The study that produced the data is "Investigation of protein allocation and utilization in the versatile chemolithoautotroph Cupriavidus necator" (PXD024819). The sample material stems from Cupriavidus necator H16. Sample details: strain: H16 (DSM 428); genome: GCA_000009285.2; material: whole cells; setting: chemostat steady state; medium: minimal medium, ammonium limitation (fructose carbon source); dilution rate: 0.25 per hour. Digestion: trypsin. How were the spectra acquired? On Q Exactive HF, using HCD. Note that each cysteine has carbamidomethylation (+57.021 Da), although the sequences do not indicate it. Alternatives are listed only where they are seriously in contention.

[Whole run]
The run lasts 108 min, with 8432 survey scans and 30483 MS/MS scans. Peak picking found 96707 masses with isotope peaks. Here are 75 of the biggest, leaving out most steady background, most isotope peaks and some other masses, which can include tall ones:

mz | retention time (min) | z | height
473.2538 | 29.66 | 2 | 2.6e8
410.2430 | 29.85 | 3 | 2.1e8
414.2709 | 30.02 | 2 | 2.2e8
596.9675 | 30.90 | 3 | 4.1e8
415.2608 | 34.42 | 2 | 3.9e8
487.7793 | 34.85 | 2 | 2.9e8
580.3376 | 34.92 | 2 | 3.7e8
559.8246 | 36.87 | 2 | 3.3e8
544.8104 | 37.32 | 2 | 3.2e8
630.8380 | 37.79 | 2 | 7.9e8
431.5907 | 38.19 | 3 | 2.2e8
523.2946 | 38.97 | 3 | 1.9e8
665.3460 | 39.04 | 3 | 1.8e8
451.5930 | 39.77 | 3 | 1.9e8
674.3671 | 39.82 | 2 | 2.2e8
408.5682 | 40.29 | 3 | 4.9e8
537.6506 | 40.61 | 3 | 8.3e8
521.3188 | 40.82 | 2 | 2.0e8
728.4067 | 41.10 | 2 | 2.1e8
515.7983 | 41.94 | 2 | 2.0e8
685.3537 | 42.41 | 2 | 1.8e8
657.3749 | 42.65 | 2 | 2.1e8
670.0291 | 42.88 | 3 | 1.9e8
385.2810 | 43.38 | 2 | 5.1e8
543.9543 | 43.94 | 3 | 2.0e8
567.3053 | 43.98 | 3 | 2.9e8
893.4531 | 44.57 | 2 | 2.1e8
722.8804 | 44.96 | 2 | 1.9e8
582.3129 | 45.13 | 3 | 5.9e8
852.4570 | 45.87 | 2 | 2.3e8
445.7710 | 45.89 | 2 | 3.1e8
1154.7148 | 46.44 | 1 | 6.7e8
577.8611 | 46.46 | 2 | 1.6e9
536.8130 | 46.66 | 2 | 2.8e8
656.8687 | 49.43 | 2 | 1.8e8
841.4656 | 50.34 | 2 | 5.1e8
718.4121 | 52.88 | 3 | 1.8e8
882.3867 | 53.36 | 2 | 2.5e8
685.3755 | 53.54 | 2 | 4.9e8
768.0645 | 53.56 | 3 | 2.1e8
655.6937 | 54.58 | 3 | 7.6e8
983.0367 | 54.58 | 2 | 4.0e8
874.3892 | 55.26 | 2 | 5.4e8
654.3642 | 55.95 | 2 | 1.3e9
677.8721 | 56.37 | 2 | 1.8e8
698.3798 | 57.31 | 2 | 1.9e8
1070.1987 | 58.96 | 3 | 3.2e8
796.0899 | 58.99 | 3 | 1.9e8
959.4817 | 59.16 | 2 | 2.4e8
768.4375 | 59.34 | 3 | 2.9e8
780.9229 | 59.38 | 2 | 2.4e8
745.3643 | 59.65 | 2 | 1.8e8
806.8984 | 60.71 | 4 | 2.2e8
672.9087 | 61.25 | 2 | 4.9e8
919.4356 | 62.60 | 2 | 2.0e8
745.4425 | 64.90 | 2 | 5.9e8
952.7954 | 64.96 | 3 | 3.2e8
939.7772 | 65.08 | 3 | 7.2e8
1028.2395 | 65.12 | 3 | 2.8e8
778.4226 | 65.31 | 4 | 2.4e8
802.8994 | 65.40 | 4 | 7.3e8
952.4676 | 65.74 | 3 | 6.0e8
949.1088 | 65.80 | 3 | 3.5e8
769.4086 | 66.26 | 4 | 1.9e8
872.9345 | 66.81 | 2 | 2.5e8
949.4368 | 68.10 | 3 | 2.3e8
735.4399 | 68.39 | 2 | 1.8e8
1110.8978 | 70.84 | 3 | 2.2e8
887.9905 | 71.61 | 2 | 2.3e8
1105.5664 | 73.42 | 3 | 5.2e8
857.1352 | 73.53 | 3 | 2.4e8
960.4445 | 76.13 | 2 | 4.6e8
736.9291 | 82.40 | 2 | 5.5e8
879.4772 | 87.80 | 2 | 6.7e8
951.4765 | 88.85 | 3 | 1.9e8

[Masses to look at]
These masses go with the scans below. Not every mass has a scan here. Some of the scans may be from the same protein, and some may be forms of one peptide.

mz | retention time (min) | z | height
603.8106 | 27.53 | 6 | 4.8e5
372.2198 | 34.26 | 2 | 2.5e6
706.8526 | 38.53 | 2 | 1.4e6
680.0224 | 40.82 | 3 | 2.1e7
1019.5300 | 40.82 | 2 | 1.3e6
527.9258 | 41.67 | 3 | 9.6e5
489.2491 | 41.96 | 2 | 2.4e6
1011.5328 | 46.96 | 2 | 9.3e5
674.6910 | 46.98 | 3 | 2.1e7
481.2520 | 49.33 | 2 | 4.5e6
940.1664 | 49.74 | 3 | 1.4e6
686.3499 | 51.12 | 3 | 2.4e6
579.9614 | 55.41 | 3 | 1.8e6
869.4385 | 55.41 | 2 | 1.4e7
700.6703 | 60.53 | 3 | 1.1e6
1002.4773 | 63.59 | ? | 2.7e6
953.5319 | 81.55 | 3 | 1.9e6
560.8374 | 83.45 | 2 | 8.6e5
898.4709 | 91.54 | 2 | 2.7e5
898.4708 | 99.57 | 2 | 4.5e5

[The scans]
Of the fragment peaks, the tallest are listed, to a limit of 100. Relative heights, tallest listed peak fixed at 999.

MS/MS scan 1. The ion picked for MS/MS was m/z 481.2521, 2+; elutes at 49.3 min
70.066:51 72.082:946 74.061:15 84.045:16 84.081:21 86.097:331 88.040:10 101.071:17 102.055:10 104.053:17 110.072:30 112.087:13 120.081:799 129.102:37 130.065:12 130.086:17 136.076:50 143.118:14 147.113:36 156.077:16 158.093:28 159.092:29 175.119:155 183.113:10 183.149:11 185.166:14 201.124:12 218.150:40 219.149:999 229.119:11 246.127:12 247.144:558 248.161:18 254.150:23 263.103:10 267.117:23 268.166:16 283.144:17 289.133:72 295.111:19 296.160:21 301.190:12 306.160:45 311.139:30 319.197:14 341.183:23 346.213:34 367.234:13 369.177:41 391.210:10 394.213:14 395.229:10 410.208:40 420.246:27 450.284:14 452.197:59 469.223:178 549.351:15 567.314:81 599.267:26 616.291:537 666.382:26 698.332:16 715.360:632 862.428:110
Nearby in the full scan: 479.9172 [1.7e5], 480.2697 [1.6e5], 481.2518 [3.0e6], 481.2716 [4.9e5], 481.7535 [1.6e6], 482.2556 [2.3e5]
Peaks accounted for:
ion	m/z
y1 +R	175.119
y2 +M	306.160
y3 +Y	469.223
y4 +F	616.291
y5 +V	715.360
y6 +F	862.428
b2 +VF	247.144
b3 +V	346.213
y1-17	158.093
y2-17	289.133
y3-17	452.197
y4-17	599.267
y5-17	698.332
a2	219.149
internal YM-28	267.117
internal FY-28	283.144
internal YM	295.111
internal FY	311.139
internal FVF	394.213
internal VFY	410.208
Imm-V	72.082
Imm-M	104.053
Imm-R-17	112.087
Imm-F	120.081
Imm-Y	136.076
Best hit: VFVFYMR, 99%
From: Predicted redox protein, regulator of disulfide-bond formation (H16_A2760, Q0K832)

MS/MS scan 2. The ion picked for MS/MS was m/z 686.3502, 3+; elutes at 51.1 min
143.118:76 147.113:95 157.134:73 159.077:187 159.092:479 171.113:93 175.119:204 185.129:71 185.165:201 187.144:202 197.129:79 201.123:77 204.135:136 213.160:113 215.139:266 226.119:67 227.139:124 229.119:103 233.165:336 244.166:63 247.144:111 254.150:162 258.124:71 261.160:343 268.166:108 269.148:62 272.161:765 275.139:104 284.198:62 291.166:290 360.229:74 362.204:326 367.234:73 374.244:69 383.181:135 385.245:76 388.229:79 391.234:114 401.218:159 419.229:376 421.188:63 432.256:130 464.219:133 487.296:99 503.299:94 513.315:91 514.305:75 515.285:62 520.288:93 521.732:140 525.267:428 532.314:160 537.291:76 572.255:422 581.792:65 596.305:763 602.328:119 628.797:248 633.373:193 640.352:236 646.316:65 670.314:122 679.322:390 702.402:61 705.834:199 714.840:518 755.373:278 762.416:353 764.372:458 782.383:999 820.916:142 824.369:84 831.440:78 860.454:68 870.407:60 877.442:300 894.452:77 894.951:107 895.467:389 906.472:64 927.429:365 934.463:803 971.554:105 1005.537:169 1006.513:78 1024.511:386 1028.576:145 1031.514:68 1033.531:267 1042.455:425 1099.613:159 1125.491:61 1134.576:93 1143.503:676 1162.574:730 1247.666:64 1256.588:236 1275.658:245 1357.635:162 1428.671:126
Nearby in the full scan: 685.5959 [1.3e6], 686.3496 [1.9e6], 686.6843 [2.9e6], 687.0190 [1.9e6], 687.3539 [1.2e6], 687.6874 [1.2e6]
Peaks accounted for:
ion	m/z
y1 +K	147.113
y2 +G	204.135
y3 +S	291.166
y4 +A	362.204
y5 +Y	525.267
y6 +A	596.305
y7 +W	782.383
y8 +I	895.467
y9 +E	1024.511
b4	520.288
b5 +L	633.373
b6 +E	762.416
b7 +N(+0.98)	877.442
b8 +G	934.463
b9 +V	1033.531
b10 +E	1162.574
b10^2+	581.792
b11 +I	1275.658
y7-18	764.372
y7-17^2+	383.181
a8	906.472
a9	1005.537
a10	1134.576
a11	1247.666
internal WAY	421.188
Imm-W	159.092
Best hit: YRVTLEN(+0.98)GVEIWAYASGK, 99%
From: Translation initiation factor IF-1 1 (infA1, Q0K8Z9)

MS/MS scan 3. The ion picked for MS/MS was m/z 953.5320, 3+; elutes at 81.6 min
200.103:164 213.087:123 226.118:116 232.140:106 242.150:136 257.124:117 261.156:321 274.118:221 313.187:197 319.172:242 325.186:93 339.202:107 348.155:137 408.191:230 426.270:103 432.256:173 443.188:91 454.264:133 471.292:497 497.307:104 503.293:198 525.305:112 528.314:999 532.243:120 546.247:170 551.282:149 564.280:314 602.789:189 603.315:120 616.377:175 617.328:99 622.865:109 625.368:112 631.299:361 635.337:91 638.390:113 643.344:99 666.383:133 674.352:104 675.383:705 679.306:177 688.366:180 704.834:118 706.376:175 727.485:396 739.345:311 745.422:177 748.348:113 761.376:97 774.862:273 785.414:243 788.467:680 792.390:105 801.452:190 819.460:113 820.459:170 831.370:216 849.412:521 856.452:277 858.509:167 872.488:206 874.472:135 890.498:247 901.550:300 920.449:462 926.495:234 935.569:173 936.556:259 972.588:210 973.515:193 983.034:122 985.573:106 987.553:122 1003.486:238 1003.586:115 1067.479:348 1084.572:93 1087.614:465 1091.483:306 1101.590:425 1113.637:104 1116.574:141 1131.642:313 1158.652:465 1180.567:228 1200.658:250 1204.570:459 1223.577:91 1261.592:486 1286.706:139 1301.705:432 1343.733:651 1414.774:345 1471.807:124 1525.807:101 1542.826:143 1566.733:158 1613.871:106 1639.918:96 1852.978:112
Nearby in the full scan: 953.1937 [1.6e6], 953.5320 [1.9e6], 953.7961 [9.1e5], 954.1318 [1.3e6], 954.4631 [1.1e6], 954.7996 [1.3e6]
Peaks accounted for:
ion	m/z
y2 +NK	261.156
y4 +PL	471.292
y5 +G	528.314
y6 +F	675.383
y7 +L	788.467
y8 +I	901.550
y9 +A	972.588
y10 +D	1087.614
y11 +A	1158.652
y12 +Q	1286.706
y13 +G	1343.733
y14 +A	1414.774
y15 +Q	1542.826
y16 +A	1613.871
b6	635.337
b7 +A	706.376
b8 +L	819.460
b9 +A	890.498
b10 +L	1003.586
b11 +Q	1131.642
y4-17	454.264
y15-17	1525.807
b6-18	617.328
b7-18	688.366
b8-18	801.452
b9-18	872.488
b10-18	985.573
b11-18	1113.637
internal QAG	257.124
internal ALQ	313.187
internal PLN	325.186
internal LALQ	426.270
b8 isotope	820.459
Best hit: YSLGTLALALQLAQAGQADAILFGPLNK picked at isotope +1, 90%

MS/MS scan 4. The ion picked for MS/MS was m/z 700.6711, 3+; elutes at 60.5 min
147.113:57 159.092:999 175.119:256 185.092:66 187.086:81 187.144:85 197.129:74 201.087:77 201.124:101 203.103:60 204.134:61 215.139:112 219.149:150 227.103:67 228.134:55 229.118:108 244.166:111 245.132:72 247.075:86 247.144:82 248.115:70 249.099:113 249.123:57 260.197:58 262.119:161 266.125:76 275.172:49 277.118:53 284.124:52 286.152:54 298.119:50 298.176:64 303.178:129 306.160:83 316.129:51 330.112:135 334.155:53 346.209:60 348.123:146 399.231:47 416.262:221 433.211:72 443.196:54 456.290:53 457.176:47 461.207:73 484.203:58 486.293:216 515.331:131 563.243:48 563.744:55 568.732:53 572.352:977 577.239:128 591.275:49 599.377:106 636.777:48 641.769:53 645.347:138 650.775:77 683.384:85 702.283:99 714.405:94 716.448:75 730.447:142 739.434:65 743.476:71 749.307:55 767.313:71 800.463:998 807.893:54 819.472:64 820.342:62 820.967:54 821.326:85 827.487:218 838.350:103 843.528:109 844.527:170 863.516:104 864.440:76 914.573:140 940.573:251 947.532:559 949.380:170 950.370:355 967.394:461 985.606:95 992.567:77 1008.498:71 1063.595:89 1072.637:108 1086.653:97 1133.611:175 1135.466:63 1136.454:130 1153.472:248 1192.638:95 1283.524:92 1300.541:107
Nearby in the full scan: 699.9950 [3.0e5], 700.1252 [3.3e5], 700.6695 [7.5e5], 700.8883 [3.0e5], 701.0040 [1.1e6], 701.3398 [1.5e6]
Peaks accounted for:
ion	m/z
y1 +R	175.119
y2 +Q	303.178
y3 +L	416.262
y4 +V	515.331
y5 +G	572.352
y7 +VE	800.463
y8 +F	947.532
y9 +W	1133.611
b2 +QH	266.125
b7	767.313
b8 +A	838.350
b9 +E	967.394
b9^2+	484.203
b10 +W	1153.472
b10^2+	577.239
b11 +F	1300.541
b11^2+	650.775
y2-17	286.152
y3-17	399.231
y6-18	683.384
b2-18	248.115
b2-17	249.099
b7-18	749.307
b8-18	820.342
b8-17	821.326
b9-18	949.380
b9-17	950.370
b10-18	1135.466
b10-17	1136.454
b10-17^2+	568.732
b11-17	1283.524
b11-18^2+	641.769
internal AE	201.087
internal VE-28	201.124
internal FV-28	219.149
internal VE	229.118
internal FV	247.144
internal PGE	284.124
internal EW-18	298.119
internal WF-28	306.160
internal EW	316.129
internal ESM-18	330.112
internal WF	334.155
internal ESM	348.123
internal FVEG	433.211
Imm-W	159.092
Best hit: QHPGESMAEWFVEGVLQR, 99%
From: Zinc-carboxypeptidase (H16_A1107, Q0KCM3)

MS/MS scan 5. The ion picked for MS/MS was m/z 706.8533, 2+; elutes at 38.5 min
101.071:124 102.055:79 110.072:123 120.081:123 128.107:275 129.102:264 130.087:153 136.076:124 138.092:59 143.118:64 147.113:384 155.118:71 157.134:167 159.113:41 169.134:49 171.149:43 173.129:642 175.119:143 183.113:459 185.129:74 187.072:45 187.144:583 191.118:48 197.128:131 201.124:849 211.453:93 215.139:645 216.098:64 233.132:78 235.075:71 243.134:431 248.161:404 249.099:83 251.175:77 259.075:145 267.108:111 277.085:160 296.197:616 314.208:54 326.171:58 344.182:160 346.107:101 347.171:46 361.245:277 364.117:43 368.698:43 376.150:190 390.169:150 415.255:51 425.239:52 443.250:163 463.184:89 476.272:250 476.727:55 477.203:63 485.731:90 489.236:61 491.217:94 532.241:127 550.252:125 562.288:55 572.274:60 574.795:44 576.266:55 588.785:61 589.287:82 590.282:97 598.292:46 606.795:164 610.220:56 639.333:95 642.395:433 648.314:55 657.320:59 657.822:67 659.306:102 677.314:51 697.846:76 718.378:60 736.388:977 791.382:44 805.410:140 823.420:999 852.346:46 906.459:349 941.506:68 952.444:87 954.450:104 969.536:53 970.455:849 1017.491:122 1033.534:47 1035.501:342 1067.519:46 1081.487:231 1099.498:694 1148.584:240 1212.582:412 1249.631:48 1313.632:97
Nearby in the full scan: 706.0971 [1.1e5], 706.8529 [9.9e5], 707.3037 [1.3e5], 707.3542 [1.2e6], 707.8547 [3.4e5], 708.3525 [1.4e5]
Peaks accounted for:
ion	m/z
y1 +K	147.113
y2 +T	248.161
y3 +L	361.245
y4 +D	476.272
y5 +Y	639.333
y6 +P	736.388
y6^2+	368.698
y7 +S	823.420
y8 +M(+15.99)	970.455
y8^2+	485.731
y9 +E	1099.498
y9^2+	550.252
y10 +L	1212.582
y10^2+	606.795
y11 +T	1313.632
y11^2+	657.320
b2 +VT	201.124
b3 +L	314.208
b4 +E	443.250
b5 +M(+15.99)	590.282
b6 +S	677.314
y1-18	129.102
y1-17	130.087
y6-18	718.378
y7-18	805.410
y8-64	906.459
y8-18	952.444
y8-18^2+	476.727
y9-64	1035.501
y9-18	1081.487
y10-64	1148.584
y10-64^2+	574.795
y11-64	1249.631
y11-18^2+	648.314
b2-18	183.113
b3-18	296.197
b4-18	425.239
b5-18	572.274
b6-18	659.306
a2	173.129
a4	415.255
a5	562.288
precursor-18^2+	697.846
internal TL-28	187.144
internal TL-18	197.128
internal TL	215.139
internal M(+15.99)S	235.075
internal LE	243.134
internal EM(+15.99)-18	259.075
internal EM(+15.99)	277.085
internal TLE-18	326.171
internal TLE	344.182
internal EM(+15.99)S-18	346.107
internal EM(+15.99)S	364.117
internal PYD	376.150
internal LEM(+15.99)	390.169
internal SPYD	463.184
internal LEM(+15.99)S	477.203
internal PYDL	489.236
internal TLEM(+15.99)	491.217
Imm-E	102.055
Imm-Y	136.076
y11^2+ isotope	657.822
Best hit: VTLEM(+15.99)SPYDLTK, 99%
From: Translation initiation factor IF-1 1 (infA1, Q0K8Z9) (or a close relative)

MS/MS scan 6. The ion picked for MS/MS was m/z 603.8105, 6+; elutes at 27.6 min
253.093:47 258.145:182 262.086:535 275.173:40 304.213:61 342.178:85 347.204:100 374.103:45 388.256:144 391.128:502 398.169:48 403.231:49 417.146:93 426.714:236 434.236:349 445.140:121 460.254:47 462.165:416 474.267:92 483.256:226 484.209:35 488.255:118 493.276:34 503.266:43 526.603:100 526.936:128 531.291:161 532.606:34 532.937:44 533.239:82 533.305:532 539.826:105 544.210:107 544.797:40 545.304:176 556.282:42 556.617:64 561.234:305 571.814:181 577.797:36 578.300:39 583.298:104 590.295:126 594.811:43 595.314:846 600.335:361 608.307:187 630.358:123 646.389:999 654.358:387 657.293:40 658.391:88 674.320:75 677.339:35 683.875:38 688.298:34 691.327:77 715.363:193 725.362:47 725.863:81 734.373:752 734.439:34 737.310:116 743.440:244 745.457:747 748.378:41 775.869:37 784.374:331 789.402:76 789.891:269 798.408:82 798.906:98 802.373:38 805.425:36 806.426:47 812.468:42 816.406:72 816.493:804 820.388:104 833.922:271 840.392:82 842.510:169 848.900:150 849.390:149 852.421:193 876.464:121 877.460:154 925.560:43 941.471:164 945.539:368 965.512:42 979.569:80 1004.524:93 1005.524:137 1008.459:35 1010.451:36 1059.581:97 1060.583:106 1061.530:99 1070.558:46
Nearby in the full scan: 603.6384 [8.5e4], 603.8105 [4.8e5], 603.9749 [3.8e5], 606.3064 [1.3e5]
Peaks accounted for: no assignments
Best hit: no peptide assigned
Seems to contain ions of: ELLHDPDLQK, charge 2, m/z 604.32; its peaks: y2 275.173, y3 388.256, b4 493.276, y5 600.335, b5 608.307, y6 715.363, b7 820.388, y7 852.421, y8 965.512, b9 1061.530

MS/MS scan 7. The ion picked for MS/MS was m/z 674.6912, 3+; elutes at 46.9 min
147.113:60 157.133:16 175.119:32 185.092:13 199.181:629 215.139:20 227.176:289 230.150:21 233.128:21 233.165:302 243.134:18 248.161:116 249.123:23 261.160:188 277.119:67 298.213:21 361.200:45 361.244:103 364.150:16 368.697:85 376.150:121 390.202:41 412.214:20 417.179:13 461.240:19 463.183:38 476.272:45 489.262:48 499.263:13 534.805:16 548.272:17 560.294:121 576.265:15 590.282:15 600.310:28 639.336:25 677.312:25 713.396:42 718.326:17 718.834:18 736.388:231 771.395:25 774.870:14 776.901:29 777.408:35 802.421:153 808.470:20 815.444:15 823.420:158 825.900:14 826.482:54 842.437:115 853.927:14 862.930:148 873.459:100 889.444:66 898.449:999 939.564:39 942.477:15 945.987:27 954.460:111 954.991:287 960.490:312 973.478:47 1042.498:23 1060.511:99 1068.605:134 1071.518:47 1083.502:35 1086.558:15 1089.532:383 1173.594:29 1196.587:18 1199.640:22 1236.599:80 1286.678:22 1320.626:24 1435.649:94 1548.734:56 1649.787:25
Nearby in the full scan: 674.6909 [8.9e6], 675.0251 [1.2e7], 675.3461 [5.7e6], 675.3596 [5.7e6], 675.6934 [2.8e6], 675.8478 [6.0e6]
Compared with scan 5, this peptide measures about 609.36 Da heavier. Shared peaks include scan 5's y1, y2, y3, y4, y5, y6, y6^2+ and y7. Shifted by that mass: that scan's b5 to 1199.640 (b11 here), b6 to 1286.678 (b12 here).
Peaks accounted for:
ion	m/z
y1 +K	147.113
y2 +T	248.161
y3 +L	361.244
y4 +D	476.272
y5 +Y	639.336
y6 +P	736.388
y6^2+	368.697
y7 +S	823.420
y7^2+	412.214
y8 +M	954.460
y9 +E	1083.502
y10 +L	1196.587
y13^2+ +RVT	776.901
y15^2+ +GD	862.930
y16^2+ +A	898.449
y17^2+ +L	954.991
b2 +IL	227.176
b3 +A	298.213
b8	826.482
b9 +L	939.564
b10 +E	1068.605
b10^2+	534.805
b11 +M	1199.640
b12 +S	1286.678
y2-18	230.150
y10-17^2+	590.282
y14-17^2+	825.900
y15-18^2+	853.927
y16-18^2+	889.444
y17-18^2+	945.987
b8-18	808.470
a2	199.181
internal SP	185.092
internal TL	215.139
internal LE	243.134
internal PYD	376.150
internal SPYD	463.183
y13^2+ isotope	777.408
Best hit: ILAGDRVTLEMSPYDLTK, 99%
From: Translation initiation factor IF-1 1 (infA1, Q0K8Z9)
Probable co-eluting peptide: IFESAELAQWR, charge 2, m/z 675.35; its peaks: y1 175.119, b2 261.160, y2 361.200, b3 390.202, b5 548.272, y4 560.294, b6 677.312, y6 802.421, y7 873.459, y8 960.490, y9 1089.532, y10 1236.599

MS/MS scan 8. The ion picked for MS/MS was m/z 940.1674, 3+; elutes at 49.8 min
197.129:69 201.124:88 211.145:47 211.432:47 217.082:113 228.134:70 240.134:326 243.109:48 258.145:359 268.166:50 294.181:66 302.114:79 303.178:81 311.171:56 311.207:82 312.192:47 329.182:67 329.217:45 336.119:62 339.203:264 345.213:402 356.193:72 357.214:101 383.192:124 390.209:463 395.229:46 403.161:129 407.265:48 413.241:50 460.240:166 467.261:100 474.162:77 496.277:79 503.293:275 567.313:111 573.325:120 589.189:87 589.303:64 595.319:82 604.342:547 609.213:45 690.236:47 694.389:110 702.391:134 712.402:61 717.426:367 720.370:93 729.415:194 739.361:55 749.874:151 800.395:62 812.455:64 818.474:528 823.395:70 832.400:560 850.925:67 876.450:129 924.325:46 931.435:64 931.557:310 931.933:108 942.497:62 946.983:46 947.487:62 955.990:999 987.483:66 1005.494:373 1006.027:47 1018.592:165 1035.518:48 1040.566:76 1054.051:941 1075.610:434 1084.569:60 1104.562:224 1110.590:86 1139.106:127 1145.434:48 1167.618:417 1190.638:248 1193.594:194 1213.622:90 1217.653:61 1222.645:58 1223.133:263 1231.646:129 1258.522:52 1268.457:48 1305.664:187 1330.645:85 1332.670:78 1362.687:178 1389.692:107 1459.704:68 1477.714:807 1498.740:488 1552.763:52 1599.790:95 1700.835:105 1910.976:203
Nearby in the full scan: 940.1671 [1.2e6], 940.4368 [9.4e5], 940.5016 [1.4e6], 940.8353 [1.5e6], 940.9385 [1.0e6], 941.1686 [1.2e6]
Peaks accounted for:
ion	m/z
y5	589.303
y6 +I	702.391
y9 +AFD	1035.518
y11 +GT	1193.594
y12 +H	1330.645
y14 +PA	1498.740
y14^2+	749.874
y15 +T	1599.790
y15^2+	800.395
y16 +T	1700.835
y16^2+	850.925
y18 +PI	1910.976
y18^2+	955.990
y20^2+ +PV	1054.051
y21^2+ +L	1110.590
y22^2+ +G	1139.106
y23^2+ +G	1167.618
y24^2+ +Q	1231.646
b3 +GVT	258.145
b4 +V	357.214
b8	712.402
y18-18^2+	946.983
y18-17^2+	947.487
y24-18^2+	1222.645
y24-17^2+	1223.133
b3-18	240.134
b4-18	339.203
b5-18	467.261
b8-18	694.389
a4	329.217
internal GGL	228.134
internal QGG	243.109
internal GLP	268.166
internal PVP	294.181
internal TVQ-18	311.171
internal PIT	312.192
internal TVQ	329.182
internal QGGL	356.193
internal LPVP	407.265
internal PITT	413.241
Best hit: GVTVQGGLPVPITTPAHGTAFDITQQGR, 99%
From: 4-hydroxythreonine-4-phosphate dehydrogenase (BJN34_21105, A0A1U9UUK4)

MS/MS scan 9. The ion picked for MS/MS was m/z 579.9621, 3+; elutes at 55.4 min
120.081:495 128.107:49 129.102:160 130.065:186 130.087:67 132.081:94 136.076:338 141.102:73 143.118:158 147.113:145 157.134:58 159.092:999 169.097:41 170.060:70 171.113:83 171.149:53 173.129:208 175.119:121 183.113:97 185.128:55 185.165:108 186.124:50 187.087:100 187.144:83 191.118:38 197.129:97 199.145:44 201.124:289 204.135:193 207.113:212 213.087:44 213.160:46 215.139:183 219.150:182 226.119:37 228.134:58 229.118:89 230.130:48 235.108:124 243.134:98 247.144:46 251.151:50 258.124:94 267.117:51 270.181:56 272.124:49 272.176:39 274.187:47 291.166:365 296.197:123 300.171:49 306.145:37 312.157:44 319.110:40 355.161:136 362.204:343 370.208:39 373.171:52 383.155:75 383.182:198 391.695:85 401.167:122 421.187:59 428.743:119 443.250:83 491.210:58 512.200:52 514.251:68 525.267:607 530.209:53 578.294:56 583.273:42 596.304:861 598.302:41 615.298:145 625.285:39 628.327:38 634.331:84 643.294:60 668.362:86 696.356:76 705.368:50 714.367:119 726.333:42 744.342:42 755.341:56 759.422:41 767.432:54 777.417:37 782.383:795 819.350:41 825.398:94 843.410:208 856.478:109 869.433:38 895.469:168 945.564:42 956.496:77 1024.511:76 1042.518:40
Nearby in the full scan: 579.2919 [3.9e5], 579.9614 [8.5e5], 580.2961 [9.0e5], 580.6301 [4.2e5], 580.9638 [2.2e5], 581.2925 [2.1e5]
Relative to scan 2, this peptide measures about 319.16 Da lighter. Shared peaks include that scan's y2, y3, y4, y5, y6, y7, y8 and y9. Moved by the same mass: that scan's b4 to 201.124 (b2 here), b6 to 443.250 (b4 here), b8 to 615.298 (b6 here), b9 to 714.367 (b7 here), b10 to 843.410 (b8 here).
Peaks accounted for:
ion	m/z
y1 +K	147.113
y2 +G	204.135
y3 +S	291.166
y4 +A	362.204
y5 +Y	525.267
y6 +A	596.304
y7 +W	782.383
y7^2+	391.695
y8 +I	895.469
y9 +E	1024.511
b2 +VT	201.124
b4 +LE	443.250
b6 +N(+0.98)G	615.298
b7 +V	714.367
b8 +E	843.410
b9 +I	956.496
y1-18	129.102
y1-17	130.087
y2-18	186.124
y6-18	578.294
y7-17^2+	383.182
b2-18	183.113
b3-18	296.197
b7-18	696.356
b8-18	825.398
a2	173.129
internal TL-28	187.144
internal TL-18	197.129
internal AY-28	207.113
internal TL	215.139
internal VE	229.118
internal WA-28	230.130
internal AY	235.108
internal LE	243.134
internal WA	258.124
internal N(+0.98)GV	272.124
internal IW-28	272.176
internal IW	300.171
internal AYA	306.145
internal EN(+0.98)GV	401.167
internal WAY	421.187
Imm-Y	136.076
Imm-W	159.092
Best hit: VTLEN(+0.98)GVEIWAYASGK, 95%
From: Translation initiation factor IF-1 1 (infA1, Q0K8Z9)

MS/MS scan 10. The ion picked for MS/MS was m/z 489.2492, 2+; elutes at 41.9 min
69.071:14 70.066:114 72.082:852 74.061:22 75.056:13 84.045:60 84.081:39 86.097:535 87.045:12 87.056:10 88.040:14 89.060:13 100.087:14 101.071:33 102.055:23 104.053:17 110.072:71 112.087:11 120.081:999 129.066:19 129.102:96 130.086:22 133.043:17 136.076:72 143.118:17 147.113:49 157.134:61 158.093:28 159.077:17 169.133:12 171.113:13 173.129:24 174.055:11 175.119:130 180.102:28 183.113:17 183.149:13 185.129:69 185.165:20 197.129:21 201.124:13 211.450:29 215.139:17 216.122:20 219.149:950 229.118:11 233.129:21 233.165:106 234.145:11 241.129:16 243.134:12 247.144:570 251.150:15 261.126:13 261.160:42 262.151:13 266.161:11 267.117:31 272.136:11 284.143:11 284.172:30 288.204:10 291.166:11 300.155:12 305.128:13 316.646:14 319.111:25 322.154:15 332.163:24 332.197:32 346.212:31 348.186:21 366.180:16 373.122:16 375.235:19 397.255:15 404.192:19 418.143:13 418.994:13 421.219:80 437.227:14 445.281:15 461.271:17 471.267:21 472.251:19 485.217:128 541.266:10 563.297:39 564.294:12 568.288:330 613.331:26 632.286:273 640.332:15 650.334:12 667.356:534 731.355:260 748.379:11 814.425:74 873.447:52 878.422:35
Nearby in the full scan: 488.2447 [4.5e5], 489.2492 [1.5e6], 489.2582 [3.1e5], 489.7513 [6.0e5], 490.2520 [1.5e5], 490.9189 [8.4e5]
Relative to scan 1, this peptide measures about 15.99 Da heavier. The peaks in common include that scan's b2, b3 and y1. Shifted by that mass: scan 1's y2 to 322.154, y3 to 485.217, y4 to 632.286, y5 to 731.355, y6 to 878.422.
Peaks accounted for:
ion	m/z
y1 +R	175.119
y2 +M(+15.99)	322.154
y3 +Y	485.217
y4 +F	632.286
y4^2+	316.646
y5 +V	731.355
y5^2+	366.180
y6 +F	878.422
b2 +VF	247.144
b3 +V	346.212
y1-17	158.093
y2-17	305.128
y3-64	421.219
y4-64	568.288
y5-64	667.356
y6-64	814.425
a2	219.149
Imm-V	72.082
Imm-M	104.053
Imm-R-17	112.087
Imm-F	120.081
Imm-Y	136.076
Best hit: VFVFYM(+15.99)R, 99%
From: Predicted redox protein, regulator of disulfide-bond formation (H16_A2760, Q0K832)
Probable co-eluting peptide: FLALM(+15.99)PYTDLHK, charge 3, m/z 488.92; its peaks: y1 147.113, b2 261.160, y2 284.172, b3 332.197, y3 397.255, b4 445.281, y5 613.331, y7 873.447

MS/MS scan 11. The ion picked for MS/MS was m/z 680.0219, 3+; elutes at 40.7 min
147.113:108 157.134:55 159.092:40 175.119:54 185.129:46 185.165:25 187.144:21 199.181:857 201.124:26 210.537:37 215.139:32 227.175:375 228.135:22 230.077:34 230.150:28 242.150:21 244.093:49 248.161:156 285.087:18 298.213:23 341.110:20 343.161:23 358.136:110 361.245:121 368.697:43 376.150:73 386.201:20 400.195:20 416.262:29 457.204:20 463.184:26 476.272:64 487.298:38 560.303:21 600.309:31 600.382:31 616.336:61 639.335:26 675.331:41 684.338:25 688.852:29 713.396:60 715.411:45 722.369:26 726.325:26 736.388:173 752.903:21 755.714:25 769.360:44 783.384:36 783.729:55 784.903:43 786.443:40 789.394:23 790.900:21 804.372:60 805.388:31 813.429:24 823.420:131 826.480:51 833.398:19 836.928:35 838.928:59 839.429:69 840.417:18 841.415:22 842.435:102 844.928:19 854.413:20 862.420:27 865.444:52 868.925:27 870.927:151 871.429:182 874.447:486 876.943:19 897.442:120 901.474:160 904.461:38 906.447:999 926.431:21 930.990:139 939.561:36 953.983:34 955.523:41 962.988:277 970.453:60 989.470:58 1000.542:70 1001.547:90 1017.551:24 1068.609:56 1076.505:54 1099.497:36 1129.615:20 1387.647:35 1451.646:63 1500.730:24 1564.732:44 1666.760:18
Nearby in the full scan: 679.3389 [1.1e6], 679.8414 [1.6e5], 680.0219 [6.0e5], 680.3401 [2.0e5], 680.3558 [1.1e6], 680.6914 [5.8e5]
Compared with scan 7, this peptide measures about 15.99 Da heavier. The peaks in common include scan 7's y1, y2, y3, y4, y5, y6, y6^2+ and y7. Shifted by that mass, divided by the ion's charge: that scan's y8 to 970.453, y9 to 1099.497, y13^2+ to 784.903, y15^2+ to 870.927, y16^2+ to 906.447.
Peaks accounted for:
ion	m/z
y1 +K	147.113
y2 +T	248.161
y3 +L	361.245
y4 +D	476.272
y5 +Y	639.335
y6 +P	736.388
y6^2+	368.697
y7 +S	823.420
y8 +M(+15.99)	970.453
y9 +E	1099.497
y13^2+	784.903
y15^2+ +GD	870.927
y16^2+ +A	906.447
y17^2+ +L	962.988
b2 +IL	227.175
b3 +A	298.213
b8	826.480
b9 +L	939.561
b10 +E	1068.609
y2-18	230.150
y13-64^2+	752.903
y15-64^2+	838.928
y15-17^2+	862.420
y16-64^2+	874.447
y16-18^2+	897.442
y17-64^2+	930.990
y17-18^2+	953.983
a2	199.181
internal LA-28	157.134
internal LA	185.129
internal TL-28	187.144
internal VT	201.124
internal TL	215.139
internal LAG	242.150
internal AGD	244.093
internal PYD	376.150
internal AGDR	400.195
internal SPYD	463.184
y15-64^2+ isotope	839.429
y15^2+ isotope	871.429
Best hit: ILAGDRVTLEM(+15.99)SPYDLTK, 99%
From: Translation initiation factor IF-1 1 (infA1, Q0K8Z9)
Probable co-eluting peptide: NDQVDADIAGALR, charge 2, m/z 679.34; its peaks: y1 175.119, b2 230.077, b3 358.136, y4 416.262, b4 457.204, y5 487.298, y6 600.382, y7 715.411, y8 786.443, y9 901.474, y10 1000.542

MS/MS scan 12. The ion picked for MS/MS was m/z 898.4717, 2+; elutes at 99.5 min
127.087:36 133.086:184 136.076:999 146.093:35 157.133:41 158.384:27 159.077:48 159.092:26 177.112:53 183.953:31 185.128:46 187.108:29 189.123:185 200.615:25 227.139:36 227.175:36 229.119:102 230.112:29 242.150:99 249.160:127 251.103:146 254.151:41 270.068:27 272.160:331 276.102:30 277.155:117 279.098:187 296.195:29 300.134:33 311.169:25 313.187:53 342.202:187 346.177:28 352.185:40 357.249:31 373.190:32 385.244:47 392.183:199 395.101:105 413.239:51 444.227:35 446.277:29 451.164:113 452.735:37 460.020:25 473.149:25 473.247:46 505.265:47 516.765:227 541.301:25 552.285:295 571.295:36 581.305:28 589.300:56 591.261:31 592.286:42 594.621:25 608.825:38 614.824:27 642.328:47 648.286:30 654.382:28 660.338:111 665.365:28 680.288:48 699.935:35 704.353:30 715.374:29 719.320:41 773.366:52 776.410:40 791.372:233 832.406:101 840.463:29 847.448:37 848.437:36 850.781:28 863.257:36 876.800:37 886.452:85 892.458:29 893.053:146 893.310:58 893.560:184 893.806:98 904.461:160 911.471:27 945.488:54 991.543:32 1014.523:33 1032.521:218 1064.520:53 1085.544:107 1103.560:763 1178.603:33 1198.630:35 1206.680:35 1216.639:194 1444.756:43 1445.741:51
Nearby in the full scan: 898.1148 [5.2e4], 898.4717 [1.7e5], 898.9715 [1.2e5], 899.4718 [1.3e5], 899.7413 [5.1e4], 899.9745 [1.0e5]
Peaks accounted for:
ion	m/z
y2 +LG	189.123
y3 +Y	352.185
b2 +SA	159.077
b3 +L	272.160
b4 +L	385.244
b6 +GM(+15.99)	589.300
b7 +A	660.338
b8 +M	791.372
b9 +L	904.461
b10 +Q	1032.521
b11 +A	1103.560
b12 +I	1216.639
b14 +LD	1444.756
b3-18	254.151
b6-18	571.295
b7-18	642.328
b8-18	773.366
b9-64	840.463
b9-18	886.452
b11-18	1085.544
b12-18	1198.630
a4	357.249
internal AL-28	157.133
internal AL	185.128
internal LL	227.175
internal LD	229.119
internal LQ	242.150
internal YL-28	249.160
internal DY-28	251.103
internal GM(+15.99)A	276.102
internal YL	277.155
internal DY	279.098
internal LQA	313.187
internal ILD	342.202
internal MLQ	373.190
internal LDY	392.183
internal AILD	413.239
internal AMLQ	444.227
internal ILDY	505.265
Imm-Y	136.076
Best hit: SALLGM(+15.99)AMLQAILDYLG, 99%
From: Zinc-carboxypeptidase (H16_A1107, Q0KCM3)

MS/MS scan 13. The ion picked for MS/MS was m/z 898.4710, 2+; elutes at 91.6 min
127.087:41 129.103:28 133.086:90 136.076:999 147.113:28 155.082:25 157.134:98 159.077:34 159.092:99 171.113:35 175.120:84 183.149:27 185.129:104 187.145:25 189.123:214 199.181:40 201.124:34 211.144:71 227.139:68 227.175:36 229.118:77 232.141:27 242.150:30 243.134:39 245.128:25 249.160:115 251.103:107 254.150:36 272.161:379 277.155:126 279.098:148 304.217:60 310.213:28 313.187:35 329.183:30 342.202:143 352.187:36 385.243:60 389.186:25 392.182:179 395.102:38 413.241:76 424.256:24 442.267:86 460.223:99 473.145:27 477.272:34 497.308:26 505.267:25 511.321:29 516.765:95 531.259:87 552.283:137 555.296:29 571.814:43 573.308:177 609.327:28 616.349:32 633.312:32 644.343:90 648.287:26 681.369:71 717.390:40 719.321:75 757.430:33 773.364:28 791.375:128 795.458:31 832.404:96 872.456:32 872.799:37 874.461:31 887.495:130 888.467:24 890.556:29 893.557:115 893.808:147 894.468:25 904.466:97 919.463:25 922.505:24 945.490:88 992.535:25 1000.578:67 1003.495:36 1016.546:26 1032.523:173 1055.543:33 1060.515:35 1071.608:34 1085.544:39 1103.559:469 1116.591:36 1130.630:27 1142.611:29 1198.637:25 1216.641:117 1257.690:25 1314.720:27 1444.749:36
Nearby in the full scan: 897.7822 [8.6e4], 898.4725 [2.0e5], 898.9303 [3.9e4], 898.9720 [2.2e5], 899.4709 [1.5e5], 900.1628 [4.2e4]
Same precursor as scan 12, but 8 min earlier. A modification may sit on another residue here, which would move the fragments between the two sites. Recurring here: scan 12's b8, b9, b10, b11, b12, b14, y2 and y3.
Peaks accounted for:
ion	m/z
y2 +LG	189.123
y3 +Y	352.187
b2 +SA	159.077
b3 +L	272.161
b4 +L	385.243
b5 +G	442.267
b6 +M	573.308
b7 +A	644.343
b8 +M(+15.99)	791.375
b9 +L	904.466
b10 +Q	1032.523
b11 +A	1103.559
b12 +I	1216.641
b14 +LD	1444.749
y2-18	171.113
y8-18	874.461
b3-18	254.150
b5-18	424.256
b6-18	555.296
b8-18	773.364
b11-18	1085.544
b12-18	1198.637
a7	616.349
internal AL-28	157.134
internal AL	185.129
internal LL-28	199.181
internal LD-28	201.124
internal LL	227.175
internal LD	229.118
internal LQ	242.150
internal YL-28	249.160
internal DY-28	251.103
internal YL	277.155
internal DY	279.098
internal LQA	313.187
internal ILD	342.202
internal M(+15.99)LQ	389.186
internal LDY	392.182
internal AILD	413.241
internal AM(+15.99)LQ	460.223
internal ILDY	505.267
Imm-Y	136.076
Best hit: SALLGMAM(+15.99)LQAILDYLG, 99%
From: Zinc-carboxypeptidase (H16_A1107, Q0KCM3)

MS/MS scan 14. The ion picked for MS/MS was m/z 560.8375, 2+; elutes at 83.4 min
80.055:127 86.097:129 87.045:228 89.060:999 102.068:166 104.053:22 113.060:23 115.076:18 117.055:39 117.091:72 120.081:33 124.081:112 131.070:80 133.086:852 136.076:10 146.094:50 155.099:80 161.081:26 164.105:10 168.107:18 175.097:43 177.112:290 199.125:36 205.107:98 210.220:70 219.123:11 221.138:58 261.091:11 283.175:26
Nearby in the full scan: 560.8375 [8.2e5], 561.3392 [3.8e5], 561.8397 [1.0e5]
Peaks accounted for: no assignments
Best hit: not identified

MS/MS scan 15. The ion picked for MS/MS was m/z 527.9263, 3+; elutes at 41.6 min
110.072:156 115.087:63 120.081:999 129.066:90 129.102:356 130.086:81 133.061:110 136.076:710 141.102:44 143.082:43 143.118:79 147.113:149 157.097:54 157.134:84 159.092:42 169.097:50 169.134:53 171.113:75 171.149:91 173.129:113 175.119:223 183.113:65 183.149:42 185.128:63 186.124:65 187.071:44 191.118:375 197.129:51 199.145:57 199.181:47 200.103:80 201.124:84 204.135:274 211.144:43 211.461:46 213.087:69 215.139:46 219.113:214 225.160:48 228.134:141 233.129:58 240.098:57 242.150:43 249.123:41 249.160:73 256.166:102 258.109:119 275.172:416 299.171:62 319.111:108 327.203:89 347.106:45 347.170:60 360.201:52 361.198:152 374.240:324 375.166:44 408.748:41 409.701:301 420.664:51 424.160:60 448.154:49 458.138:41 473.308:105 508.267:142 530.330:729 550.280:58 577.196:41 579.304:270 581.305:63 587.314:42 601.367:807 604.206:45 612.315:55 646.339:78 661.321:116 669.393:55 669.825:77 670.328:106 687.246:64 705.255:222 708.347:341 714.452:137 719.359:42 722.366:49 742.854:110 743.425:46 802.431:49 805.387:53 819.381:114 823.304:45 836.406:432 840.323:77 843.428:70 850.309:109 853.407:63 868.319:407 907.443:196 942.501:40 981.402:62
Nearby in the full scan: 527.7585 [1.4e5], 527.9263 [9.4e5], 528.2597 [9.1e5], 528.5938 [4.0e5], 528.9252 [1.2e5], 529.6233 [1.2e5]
Peaks accounted for: no assignments
Best hit: no peptide assigned
Seems to contain ions of: FAQEAFWR, charge 2, m/z 527.76; its peaks: y1 175.119, b2 219.113, b3 347.170, y2 361.198, y3 508.267, y4 579.304, y5 708.347, y6 836.406, y7 907.443

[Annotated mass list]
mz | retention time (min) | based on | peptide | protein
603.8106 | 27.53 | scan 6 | unknown | -
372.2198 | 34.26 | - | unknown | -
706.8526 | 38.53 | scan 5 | VTLEM(+15.99)SPYDLTK | infA1 (or a close relative)
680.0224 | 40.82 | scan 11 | ILAGDRVTLEM(+15.99)SPYDLTK | infA1
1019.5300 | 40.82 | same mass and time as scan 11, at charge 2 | ILAGDRVTLEM(+15.99)SPYDLTK | infA1
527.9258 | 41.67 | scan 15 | unknown | -
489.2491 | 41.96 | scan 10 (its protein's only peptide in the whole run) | VFVFYM(+15.99)R | Predicted redox protein, regulator of disulfide-bond formation (Q0K832) (rests on one peptide)
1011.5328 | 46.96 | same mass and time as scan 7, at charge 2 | ILAGDRVTLEMSPYDLTK | infA1
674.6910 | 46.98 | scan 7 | ILAGDRVTLEMSPYDLTK | infA1
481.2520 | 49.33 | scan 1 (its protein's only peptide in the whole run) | VFVFYMR | Predicted redox protein, regulator of disulfide-bond formation (Q0K832) (rests on one peptide)
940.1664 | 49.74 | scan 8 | GVTVQGGLPVPITTPAHGTAFDITQQGR | 4-hydroxythreonine-4-phosphate dehydrogenase (A0A1U9UUK4)
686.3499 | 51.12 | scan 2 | YRVTLEN(+0.98)GVEIWAYASGK | infA1
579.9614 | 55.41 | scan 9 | VTLEN(+0.98)GVEIWAYASGK | infA1
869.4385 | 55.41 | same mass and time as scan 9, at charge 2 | VTLEN(+0.98)GVEIWAYASGK | infA1
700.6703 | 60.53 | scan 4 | QHPGESMAEWFVEGVLQR | Zinc-carboxypeptidase (Q0KCM3)
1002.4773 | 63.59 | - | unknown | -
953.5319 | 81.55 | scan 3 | YSLGTLALALQLAQAGQADAILFGPLNK picked at isotope +1 | -
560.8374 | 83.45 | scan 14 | unknown | -
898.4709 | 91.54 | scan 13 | SALLGMAM(+15.99)LQAILDYLG | Zinc-carboxypeptidase (Q0KCM3)
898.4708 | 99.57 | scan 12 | SALLGM(+15.99)AMLQAILDYLG | Zinc-carboxypeptidase (Q0KCM3)

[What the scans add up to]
- Scans 2, 5, 7, 9 and 11: 4 peptides of Translation initiation factor IF-1 1 (infA1, Q0K8Z9). These scans cover residues 22-39 and 47-64 of its 73 residues. 1 of the peptides could also come from a close relative.
- Scans 4, 12 and 13: 2 peptides of Zinc-carboxypeptidase (H16_A1107, Q0KCM3). These scans cover residues 169-186 and 364-380 of its 380 residues.